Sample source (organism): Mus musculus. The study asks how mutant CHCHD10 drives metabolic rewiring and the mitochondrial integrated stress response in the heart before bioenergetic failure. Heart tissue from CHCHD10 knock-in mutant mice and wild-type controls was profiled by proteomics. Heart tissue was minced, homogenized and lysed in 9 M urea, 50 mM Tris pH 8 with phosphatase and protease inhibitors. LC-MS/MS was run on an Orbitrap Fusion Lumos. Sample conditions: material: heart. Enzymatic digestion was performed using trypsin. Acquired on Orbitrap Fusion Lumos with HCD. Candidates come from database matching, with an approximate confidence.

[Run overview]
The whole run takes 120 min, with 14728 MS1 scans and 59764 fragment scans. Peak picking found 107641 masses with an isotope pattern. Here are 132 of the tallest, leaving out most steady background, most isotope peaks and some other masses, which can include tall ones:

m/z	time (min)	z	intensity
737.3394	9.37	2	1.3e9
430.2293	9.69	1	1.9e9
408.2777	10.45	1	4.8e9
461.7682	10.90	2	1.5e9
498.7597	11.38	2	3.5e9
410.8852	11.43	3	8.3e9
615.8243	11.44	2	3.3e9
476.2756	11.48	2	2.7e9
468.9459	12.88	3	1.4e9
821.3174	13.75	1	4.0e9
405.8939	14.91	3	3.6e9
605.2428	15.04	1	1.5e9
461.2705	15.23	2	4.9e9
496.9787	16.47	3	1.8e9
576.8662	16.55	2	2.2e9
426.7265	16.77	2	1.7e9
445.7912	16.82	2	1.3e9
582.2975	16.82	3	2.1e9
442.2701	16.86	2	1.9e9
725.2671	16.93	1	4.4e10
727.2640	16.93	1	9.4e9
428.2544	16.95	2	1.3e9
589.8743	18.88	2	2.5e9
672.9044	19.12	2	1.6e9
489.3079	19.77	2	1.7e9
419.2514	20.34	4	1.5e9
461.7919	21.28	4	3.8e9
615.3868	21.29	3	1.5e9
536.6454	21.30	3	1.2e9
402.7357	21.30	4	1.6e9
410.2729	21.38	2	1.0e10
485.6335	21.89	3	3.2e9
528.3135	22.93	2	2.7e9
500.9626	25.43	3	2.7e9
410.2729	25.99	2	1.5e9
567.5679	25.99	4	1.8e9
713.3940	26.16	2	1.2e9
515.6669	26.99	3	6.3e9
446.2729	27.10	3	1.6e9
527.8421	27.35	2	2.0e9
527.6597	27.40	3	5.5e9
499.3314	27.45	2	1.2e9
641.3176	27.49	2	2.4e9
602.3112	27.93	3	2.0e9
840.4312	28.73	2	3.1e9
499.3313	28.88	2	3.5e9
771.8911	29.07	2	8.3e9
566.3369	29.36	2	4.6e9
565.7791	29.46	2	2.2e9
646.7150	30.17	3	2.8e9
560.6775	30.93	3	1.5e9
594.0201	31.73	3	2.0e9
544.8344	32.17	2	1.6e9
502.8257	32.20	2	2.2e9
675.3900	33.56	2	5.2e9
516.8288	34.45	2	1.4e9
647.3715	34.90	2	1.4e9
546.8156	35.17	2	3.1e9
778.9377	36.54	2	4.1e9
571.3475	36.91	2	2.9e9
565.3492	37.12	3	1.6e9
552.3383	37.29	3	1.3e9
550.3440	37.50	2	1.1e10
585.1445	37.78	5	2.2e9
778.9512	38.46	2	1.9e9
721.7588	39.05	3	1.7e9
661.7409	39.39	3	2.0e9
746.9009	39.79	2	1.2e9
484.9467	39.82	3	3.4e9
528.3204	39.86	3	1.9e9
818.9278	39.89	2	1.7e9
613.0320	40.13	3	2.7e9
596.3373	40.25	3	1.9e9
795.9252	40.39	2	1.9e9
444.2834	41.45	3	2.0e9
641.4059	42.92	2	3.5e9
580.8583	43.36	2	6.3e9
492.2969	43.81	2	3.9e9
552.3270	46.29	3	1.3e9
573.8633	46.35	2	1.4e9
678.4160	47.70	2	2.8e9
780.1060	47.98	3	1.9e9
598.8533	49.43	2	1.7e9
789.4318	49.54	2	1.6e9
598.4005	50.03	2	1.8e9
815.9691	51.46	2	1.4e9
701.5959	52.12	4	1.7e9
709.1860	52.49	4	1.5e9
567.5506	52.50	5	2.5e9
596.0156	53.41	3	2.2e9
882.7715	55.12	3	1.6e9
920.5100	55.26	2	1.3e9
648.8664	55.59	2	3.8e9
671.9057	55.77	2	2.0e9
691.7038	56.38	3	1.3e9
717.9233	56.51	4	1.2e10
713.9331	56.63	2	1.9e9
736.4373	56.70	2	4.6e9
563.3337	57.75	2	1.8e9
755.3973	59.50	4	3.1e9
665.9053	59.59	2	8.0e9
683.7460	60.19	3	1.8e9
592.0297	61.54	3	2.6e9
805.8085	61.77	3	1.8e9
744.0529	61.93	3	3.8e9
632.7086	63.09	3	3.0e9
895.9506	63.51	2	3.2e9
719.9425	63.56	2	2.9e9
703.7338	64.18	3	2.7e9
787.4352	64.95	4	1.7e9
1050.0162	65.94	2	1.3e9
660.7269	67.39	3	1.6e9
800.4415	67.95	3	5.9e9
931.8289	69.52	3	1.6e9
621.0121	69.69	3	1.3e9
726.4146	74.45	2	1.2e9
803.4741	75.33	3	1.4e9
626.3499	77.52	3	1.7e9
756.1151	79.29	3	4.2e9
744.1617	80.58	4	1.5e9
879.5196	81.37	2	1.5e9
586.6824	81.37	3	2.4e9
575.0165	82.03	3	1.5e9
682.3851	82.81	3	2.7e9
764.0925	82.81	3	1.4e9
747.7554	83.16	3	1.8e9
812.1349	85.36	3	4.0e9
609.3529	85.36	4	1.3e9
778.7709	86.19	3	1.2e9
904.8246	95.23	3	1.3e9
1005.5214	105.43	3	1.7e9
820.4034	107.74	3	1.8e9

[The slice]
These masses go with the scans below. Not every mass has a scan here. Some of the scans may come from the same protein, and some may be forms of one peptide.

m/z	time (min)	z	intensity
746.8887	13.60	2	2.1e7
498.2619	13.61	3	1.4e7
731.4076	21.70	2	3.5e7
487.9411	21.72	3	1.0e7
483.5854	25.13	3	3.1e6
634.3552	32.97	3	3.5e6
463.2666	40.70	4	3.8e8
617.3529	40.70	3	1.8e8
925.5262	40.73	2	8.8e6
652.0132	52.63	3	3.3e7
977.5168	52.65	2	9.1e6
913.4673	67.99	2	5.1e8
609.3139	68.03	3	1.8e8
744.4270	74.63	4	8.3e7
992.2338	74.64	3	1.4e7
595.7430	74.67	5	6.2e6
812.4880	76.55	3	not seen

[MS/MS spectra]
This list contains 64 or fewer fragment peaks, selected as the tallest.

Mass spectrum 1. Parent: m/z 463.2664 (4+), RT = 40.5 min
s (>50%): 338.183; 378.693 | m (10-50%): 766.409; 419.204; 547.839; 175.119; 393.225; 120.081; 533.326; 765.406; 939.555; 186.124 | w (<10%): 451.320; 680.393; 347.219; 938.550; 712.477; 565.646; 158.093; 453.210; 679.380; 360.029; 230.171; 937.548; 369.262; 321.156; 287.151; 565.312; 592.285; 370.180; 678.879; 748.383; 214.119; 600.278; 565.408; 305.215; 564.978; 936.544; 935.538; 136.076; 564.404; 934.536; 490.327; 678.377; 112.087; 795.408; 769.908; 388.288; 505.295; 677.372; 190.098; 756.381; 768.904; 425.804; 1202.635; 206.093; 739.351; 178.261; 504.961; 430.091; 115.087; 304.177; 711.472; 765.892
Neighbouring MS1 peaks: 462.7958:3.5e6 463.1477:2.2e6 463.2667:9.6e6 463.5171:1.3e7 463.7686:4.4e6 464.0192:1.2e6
Fragment ions: y1 = 175.119, y2 = 338.183, y3 = 453.210, y5 = 756.381, y5 2+ = 378.693, b1 2+ = 369.262, b2 2+ = 425.804, b3 2+ = 490.327, b4 2+ = 547.839, b7 3+ = 504.961, y1-NH3 = 158.093, y2-NH3 = 321.156, y4-NH3 = 592.285, y5-NH3 = 739.351, y5-NH3 2+ = 370.180, internal-FR = 304.177, internal-DFR = 419.204, R-NH3 immonium = 112.087, F immonium = 120.081, Y immonium = 136.076, intact tag = 305.215, b7 3+ iso1 = 505.295
Peptide: (+304.21)-K(+304.21)LEDFRDYR
P(correct): 99%

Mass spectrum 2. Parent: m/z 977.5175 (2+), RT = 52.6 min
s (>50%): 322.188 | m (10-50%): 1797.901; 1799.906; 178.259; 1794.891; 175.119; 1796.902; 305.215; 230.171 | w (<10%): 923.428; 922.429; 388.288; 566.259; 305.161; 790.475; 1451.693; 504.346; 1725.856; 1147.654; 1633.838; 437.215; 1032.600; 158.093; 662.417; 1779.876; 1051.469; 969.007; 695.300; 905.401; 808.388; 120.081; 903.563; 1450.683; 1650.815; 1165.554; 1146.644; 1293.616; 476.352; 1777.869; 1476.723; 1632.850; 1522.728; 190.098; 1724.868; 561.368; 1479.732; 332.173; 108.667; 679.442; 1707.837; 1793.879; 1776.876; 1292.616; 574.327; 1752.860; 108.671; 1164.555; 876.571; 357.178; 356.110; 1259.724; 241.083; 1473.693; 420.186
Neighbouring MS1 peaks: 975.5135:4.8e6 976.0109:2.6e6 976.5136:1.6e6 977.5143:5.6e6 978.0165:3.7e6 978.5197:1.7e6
Fragment ions: y1 = 175.119, y2 = 322.188, y3 = 437.215, y4 = 566.259, y5 = 695.300, y6 = 808.388, y7 = 922.429, y8 = 1051.469, y9 = 1164.555, y10 = 1292.616, y12 = 1450.683, b2 = 504.346, b3 = 561.368, b4 = 662.417, b5 = 790.475, b6 = 903.563, b7 = 1032.600, b8 = 1146.644, b9 = 1259.724, b12 = 1632.850, y1-NH3 = 158.093, y2-NH3 = 305.161, y3-NH3 = 420.186, y7-NH3 = 905.401, a2 = 476.352, prec-NH3 2+ = 969.007, internal-IEN = 357.178, F immonium = 120.081, intact tag = 305.215, y7 iso1 = 923.428
Peptide: K(+304.21)AGTQIENIEEDFR
P(correct): 60%
Other possibilities: (+304.21)-KAGTQIENIEEDFR (40%)
Localization is not certain.

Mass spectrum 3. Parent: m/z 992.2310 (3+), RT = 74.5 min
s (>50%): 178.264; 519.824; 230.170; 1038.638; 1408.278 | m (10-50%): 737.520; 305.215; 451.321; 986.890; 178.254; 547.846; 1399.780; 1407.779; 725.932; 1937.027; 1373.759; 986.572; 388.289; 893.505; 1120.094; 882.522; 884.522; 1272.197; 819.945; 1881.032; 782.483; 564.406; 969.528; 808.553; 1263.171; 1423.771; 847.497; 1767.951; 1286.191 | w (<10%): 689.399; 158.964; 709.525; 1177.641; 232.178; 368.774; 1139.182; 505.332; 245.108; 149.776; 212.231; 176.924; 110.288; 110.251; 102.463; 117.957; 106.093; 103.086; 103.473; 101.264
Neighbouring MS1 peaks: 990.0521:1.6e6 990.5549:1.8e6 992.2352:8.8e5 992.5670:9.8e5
Fragment ions: y1 = 451.321, y2 = 564.406, y6 = 1038.638, y6 2+ = 519.824, y11 2+ = 819.945, y12 = 1767.951, y13 = 1881.032, b1 = 737.520, b2 = 808.553, b5 2+ = 547.846, b8 2+ = 725.932, b9 2+ = 782.483, b12 = 1937.027, b15 2+ = 1177.641, a1 = 709.525, prec-NH3 3+ = 986.572, intact tag = 305.215
Peptide: (+304.21)-K(+304.21)AGTQIENIEEDFRNGLK(+304.21)
P(correct): 99%

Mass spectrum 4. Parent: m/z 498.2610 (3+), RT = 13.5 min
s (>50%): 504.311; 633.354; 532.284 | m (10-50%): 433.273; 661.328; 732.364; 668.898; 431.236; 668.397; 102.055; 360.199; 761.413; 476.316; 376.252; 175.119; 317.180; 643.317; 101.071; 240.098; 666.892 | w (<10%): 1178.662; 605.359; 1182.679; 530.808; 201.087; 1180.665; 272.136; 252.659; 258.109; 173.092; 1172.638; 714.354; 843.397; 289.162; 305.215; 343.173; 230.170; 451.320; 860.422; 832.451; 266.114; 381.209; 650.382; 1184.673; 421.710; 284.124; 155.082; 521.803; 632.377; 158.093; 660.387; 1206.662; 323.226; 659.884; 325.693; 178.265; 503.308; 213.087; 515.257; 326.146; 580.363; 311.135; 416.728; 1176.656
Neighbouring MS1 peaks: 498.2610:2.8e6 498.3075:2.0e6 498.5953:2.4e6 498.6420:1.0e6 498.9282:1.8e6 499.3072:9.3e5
Fragment ions: y1 = 175.119, y2 = 289.162, y3 = 360.199, y4 = 431.236, y5 = 532.284, y6 = 661.328, y7 = 732.364, y8 = 860.422, b1 = 376.252, b2 = 433.273, b3 = 504.311, b4 = 633.354, b5 = 761.413, b6 = 832.451, y1-NH3 = 158.093, y2-NH3 = 272.136, y3-NH3 = 343.173, y5-NH3 = 515.257, y6-H2O = 643.317, y7-H2O = 714.354, y8-NH3 = 843.397, y8-H2O 2+ = 421.710, a3 = 476.316, a4 = 605.359, internal-TA-H2O = 155.082, internal-TA = 173.092, internal-AE = 201.087, internal-EQ-H2O = 240.098, internal-EQ = 258.109, Q immonium = 101.071, E immonium = 102.055, intact tag = 305.215
Peptide: (+304.21)-AGAEQAETAANR
P(correct): 99%

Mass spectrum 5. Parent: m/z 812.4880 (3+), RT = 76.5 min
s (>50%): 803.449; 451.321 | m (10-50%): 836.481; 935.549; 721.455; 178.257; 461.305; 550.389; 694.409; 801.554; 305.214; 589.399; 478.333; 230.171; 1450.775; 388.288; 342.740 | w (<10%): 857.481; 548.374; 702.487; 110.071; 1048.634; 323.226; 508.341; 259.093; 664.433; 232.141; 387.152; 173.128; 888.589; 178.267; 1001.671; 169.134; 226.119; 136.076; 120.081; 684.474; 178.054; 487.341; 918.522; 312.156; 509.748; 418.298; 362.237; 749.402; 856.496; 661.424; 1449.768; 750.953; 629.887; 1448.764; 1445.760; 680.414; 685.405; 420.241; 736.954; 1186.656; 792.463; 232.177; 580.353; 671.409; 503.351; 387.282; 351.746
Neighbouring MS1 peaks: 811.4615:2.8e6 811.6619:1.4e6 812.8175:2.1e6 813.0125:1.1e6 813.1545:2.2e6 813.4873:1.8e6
Fragment ions: y1 = 451.321, y2 = 550.389, y3 = 664.433, y4 = 721.455, y5 = 836.481, y6 = 935.549, y7 = 1048.634, b3 = 589.399, b4 = 702.487, b4 2+ = 351.746, b5 = 801.554, b6 = 888.589, b7 = 1001.671, b10 2+ = 629.887, b11 2+ = 694.409, b12 2+ = 750.953, y6-NH3 = 918.522, b4-H2O = 684.474, b4-H2O 2+ = 342.740, b11-H2O 2+ = 685.405, internal-EE = 259.093, internal-GAEE = 387.152, intact tag = 305.214
Peptide: GVK(+304.21)LVSIGAEEIVDGNVK(+304.21)
P(correct): 99%

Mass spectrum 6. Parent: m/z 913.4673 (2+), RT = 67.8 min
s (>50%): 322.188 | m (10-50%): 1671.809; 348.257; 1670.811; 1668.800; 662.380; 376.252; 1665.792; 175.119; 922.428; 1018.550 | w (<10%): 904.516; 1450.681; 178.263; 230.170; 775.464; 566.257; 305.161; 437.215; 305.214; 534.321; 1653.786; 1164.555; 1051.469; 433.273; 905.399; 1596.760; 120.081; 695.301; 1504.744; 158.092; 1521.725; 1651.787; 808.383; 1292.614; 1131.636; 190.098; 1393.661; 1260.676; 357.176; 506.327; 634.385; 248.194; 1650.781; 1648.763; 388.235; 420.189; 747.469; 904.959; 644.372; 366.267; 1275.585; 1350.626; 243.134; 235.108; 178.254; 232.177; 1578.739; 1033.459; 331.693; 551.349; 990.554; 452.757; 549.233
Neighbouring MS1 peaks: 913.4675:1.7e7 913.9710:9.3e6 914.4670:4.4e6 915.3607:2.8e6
Fragment ions: y1 = 175.119, y2 = 322.188, y3 = 437.215, y4 = 566.257, y5 = 695.301, y6 = 808.383, y7 = 922.428, y8 = 1051.469, y9 = 1164.555, y10 = 1292.614, y11 = 1393.661, y12 = 1450.681, b1 = 376.252, b2 = 433.273, b3 = 534.321, b4 = 662.380, b5 = 775.464, b7 = 1018.550, b8 = 1131.636, b9 = 1260.676, b11 = 1504.744, y1-NH3 = 158.092, y2-NH3 = 305.161, y3-NH3 = 420.189, y4-NH3 = 549.233, y7-NH3 = 905.399, y8-H2O = 1033.459, y10-NH3 = 1275.585, b4-H2O = 644.372, a1 = 348.257, a3 = 506.327, a4 = 634.385, a5 = 747.469, a7 = 990.554, prec-NH3 2+ = 904.959, internal-IE = 243.134, internal-IEN = 357.176, F immonium = 120.081, intact tag = 305.214
Peptide: (+304.21)-AGTQIENIEEDFR
P(correct): 99%

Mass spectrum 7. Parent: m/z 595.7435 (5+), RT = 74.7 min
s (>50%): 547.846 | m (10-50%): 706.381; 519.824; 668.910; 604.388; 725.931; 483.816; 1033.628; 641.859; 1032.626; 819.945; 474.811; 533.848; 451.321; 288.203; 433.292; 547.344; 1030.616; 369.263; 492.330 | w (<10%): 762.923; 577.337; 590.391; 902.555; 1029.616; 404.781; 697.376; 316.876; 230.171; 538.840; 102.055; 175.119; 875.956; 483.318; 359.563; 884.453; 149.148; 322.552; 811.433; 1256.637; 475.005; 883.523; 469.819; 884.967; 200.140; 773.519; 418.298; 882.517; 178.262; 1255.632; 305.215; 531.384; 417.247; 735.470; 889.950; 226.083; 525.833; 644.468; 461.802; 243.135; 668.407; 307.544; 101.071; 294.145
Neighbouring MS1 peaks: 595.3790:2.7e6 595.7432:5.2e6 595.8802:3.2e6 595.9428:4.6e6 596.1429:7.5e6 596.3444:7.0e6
The same neutral mass as scan 3, in a different charge state and at about the same time. Shared peaks include that scan's b5 2+, b8 2+, y1, y6 2+ and y11 2+.
Fragment ions: y1 = 451.321, y4 = 735.470, y6 2+ = 519.824, y7 2+ = 577.337, y8 2+ = 641.859, y9 2+ = 706.381, y10 2+ = 762.923, y11 2+ = 819.945, b1 2+ = 369.263, b2 2+ = 404.781, b3 2+ = 433.292, b4 2+ = 483.816, b5 2+ = 547.846, b6 2+ = 604.388, b7 2+ = 668.910, b8 2+ = 725.931, y9-H2O 2+ = 697.376, y11-NH3 2+ = 811.433, y12-NH3 2+ = 875.956, b4-H2O 2+ = 474.811, b5-H2O 2+ = 538.840, internal-IE = 243.135, Q immonium = 101.071, E immonium = 102.055, intact tag = 305.215
Peptide: (+304.21)-K(+304.21)AGTQIENIEEDFRNGLK(+304.21)
P(correct): 99%

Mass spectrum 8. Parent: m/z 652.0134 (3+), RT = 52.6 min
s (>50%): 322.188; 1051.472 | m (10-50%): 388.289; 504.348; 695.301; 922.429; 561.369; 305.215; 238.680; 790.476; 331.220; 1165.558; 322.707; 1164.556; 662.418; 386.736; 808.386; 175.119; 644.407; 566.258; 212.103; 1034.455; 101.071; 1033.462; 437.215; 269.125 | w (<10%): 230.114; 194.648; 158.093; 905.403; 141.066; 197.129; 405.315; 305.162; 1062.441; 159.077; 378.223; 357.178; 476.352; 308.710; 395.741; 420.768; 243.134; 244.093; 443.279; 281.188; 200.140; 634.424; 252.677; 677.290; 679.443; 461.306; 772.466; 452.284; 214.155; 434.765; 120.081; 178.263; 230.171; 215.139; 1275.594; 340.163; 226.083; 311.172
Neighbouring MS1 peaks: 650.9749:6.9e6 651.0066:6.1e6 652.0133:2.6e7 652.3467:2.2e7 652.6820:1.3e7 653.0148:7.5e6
Against scan 6, this peptide measures about 128.10 Da heavier. Recurring here: that scan's y2, y3, y4, y5, y6, y7, y8 and y9. Shifted by that mass: scan 6's b1 to 504.348 (b2 here), b2 to 561.369 (b3 here), b3 to 662.418 (b4 here), b4 to 790.476 (b5 here).
Fragment ions: y1 = 175.119, y2 = 322.188, y3 = 437.215, y4 = 566.258, y5 = 695.301, y6 = 808.386, y7 = 922.429, y8 = 1051.472, y9 = 1164.556, b2 = 504.348, b2 2+ = 252.677, b3 = 561.369, b3 2+ = 281.188, b4 = 662.418, b5 = 790.476, b5 2+ = 395.741, b6 2+ = 452.284, y1-NH3 = 158.093, y2-NH3 = 305.162, y5-H2O = 677.290, y7-NH3 = 905.403, y8-H2O = 1033.462, y10-NH3 = 1275.594, b4-H2O = 644.407, b4-H2O 2+ = 322.707, b5-H2O = 772.466, b5-H2O 2+ = 386.736, b6-H2O 2+ = 443.279, a1 = 405.315, a2 = 476.352, a4 = 634.424, internal-GT-H2O = 141.066, internal-GT = 159.077, internal-TQ-H2O = 212.103, internal-IE-CO = 215.139, internal-EN-H2O = 226.083, internal-TQ = 230.114, internal-IE = 243.134, internal-EN = 244.093, internal-IEN = 357.178, Q immonium = 101.071, F immonium = 120.081, intact tag = 305.215, y9 iso1 = 1165.558
Peptide: K(+304.21)AGTQIENIEEDFR
P(correct): 90%
Other possibilities: (+304.21)-KAGTQIENIEEDFR (10%)
Localization is not certain.

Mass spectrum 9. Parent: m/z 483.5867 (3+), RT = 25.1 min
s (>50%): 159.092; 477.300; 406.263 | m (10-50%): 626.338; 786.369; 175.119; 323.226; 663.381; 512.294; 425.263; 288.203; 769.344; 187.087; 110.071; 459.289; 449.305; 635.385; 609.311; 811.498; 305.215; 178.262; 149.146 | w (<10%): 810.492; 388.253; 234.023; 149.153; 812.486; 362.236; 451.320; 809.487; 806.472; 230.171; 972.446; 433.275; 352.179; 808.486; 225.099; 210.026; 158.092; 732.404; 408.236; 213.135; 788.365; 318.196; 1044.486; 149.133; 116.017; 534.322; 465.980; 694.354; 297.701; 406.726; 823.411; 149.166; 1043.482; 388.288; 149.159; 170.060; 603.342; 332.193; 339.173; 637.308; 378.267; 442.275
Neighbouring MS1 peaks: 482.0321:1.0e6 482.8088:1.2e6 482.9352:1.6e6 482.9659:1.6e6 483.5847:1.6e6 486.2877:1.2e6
Fragment ions: y1 = 175.119, y2 = 288.203, y3 = 425.263, y3 2+ = 213.135, y4 = 512.294, y5 = 626.338, y6 = 786.369, y7 = 972.446, y8 = 1043.482, b1 = 406.263, b2 = 477.300, b3 = 663.381, b4 = 823.411, y1-NH3 = 158.092, y3-NH3 = 408.236, y5-NH3 = 609.311, y6-NH3 = 769.344, b2-H2O = 459.289, a1 = 378.267, a2 = 449.305, a3 = 635.385, internal-SH = 225.099, H immonium = 110.071, W immonium = 159.092, intact tag = 305.215, y8 iso1 = 1044.486
Peptide: (+304.21)-TAWC(+57.02)NSHLR
P(correct): 99%

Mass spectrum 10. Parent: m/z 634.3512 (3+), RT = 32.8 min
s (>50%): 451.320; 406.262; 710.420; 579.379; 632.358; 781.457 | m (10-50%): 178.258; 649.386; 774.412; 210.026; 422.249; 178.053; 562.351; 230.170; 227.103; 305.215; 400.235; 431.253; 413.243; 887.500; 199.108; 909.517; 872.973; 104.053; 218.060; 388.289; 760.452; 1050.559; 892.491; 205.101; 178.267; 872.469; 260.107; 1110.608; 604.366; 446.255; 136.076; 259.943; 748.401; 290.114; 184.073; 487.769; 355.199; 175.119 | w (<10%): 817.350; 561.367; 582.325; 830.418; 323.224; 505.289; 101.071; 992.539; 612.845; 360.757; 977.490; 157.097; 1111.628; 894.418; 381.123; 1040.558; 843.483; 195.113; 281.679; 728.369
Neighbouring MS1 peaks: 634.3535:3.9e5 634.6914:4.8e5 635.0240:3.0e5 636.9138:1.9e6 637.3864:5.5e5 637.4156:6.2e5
Fragment ions: y1 = 451.320, y2 = 579.379, y3 = 710.420, y4 = 781.457, y5 = 909.517, y6 = 1040.558, b2 = 199.108, b4 = 760.452, b5 2+ = 431.253, b6 = 992.539, y2-H2O = 561.367, y2-NH3 = 562.351, y2-NH3 2+ = 281.679, y5-NH3 = 892.491, b5-H2O = 843.483, b5-H2O 2+ = 422.249, b6-H2O 2+ = 487.769, Q immonium = 101.071, M immonium = 104.053, intact tag = 305.215
Peptide: TPEK(+304.21)TMQAMQK(+304.21)
P(correct): 90%

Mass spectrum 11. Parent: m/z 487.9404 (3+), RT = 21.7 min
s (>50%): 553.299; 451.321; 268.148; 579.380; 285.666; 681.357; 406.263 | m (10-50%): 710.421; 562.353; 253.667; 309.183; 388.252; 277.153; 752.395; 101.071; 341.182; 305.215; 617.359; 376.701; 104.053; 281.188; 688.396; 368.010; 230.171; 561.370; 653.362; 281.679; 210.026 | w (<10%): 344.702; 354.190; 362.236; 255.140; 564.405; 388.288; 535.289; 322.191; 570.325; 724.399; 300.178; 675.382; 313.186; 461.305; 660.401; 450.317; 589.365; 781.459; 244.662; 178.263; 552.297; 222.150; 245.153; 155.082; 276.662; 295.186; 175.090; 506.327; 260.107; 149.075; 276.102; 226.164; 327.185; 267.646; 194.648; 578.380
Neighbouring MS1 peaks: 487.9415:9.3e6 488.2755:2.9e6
Compared with scan 10, this peptide measures about 439.23 Da lighter. Shared peaks include that scan's y1, y2, y3 and y4. Shifted by that mass: that scan's b6 to 553.299 (b2 here).
Fragment ions: y1 = 451.321, y1 2+ = 226.164, y2 = 579.380, y3 = 710.421, y4 = 781.459, b1 = 406.263, b2 = 553.299, b3 = 681.357, b4 = 752.395, y2-H2O = 561.370, y2-NH3 = 562.353, y2-NH3 2+ = 281.679, b2-H2O = 535.289, b3-CH4SO = 617.359, b4-CH4SO = 688.396, a3 = 653.362, a4 = 724.399, internal-MQ = 260.107, internal-M(+15.99)Q = 276.102, Q immonium = 101.071, M immonium = 104.053, intact tag = 305.215
Peptide: (+304.21)-TM(+15.99)QAMQK(+304.21)
P(correct): 99%

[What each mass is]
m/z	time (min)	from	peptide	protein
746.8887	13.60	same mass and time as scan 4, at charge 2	(+304.21)-AGAEQAETAANR	Actn2 (or a close relative)
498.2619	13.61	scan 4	(+304.21)-AGAEQAETAANR	Actn2 (or a close relative)
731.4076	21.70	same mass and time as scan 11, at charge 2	(+304.21)-TM(+15.99)QAMQK(+304.21)	Actn2
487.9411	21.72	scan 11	(+304.21)-TM(+15.99)QAMQK(+304.21)	Actn2
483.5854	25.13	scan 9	(+304.21)-TAWC(+57.02)NSHLR	Actn2 (or a close relative)
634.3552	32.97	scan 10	TPEK(+304.21)TMQAMQK(+304.21)	Actn2
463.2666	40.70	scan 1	(+304.21)-K(+304.21)LEDFRDYR	Actn2 (or a close relative)
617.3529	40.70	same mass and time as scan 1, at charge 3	(+304.21)-K(+304.21)LEDFRDYR	Actn2 (or a close relative)
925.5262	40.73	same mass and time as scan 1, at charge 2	(+304.21)-K(+304.21)LEDFRDYR	Actn2 (or a close relative)
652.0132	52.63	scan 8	K(+304.21)AGTQIENIEEDFR (site uncertain)	Actn2 (or a close relative)
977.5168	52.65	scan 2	K(+304.21)AGTQIENIEEDFR (site uncertain)	Actn2 (or a close relative)
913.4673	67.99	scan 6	(+304.21)-AGTQIENIEEDFR	Actn2 (or a close relative)
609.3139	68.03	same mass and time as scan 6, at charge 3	(+304.21)-AGTQIENIEEDFR	Actn2 (or a close relative)
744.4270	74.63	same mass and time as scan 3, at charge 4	(+304.21)-K(+304.21)AGTQIENIEEDFRNGLK(+304.21)	Actn2 (or a close relative)
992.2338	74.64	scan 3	(+304.21)-K(+304.21)AGTQIENIEEDFRNGLK(+304.21)	Actn2 (or a close relative)
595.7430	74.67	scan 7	(+304.21)-K(+304.21)AGTQIENIEEDFRNGLK(+304.21)	Actn2 (or a close relative)
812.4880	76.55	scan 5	GVK(+304.21)LVSIGAEEIVDGNVK(+304.21)	Actn2 (or a close relative)

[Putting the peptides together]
- Scans 1, 2, 3, 4, 5, 6, 7, 8, 9, 10 and 11: 9 peptides of Alpha-actinin-2 (Actn2, Q9JI91). These scans cover residues 45-71, 111-128, 257-268 and 308-327 of its 894 residues. 7 of the peptides could also come from a close relative.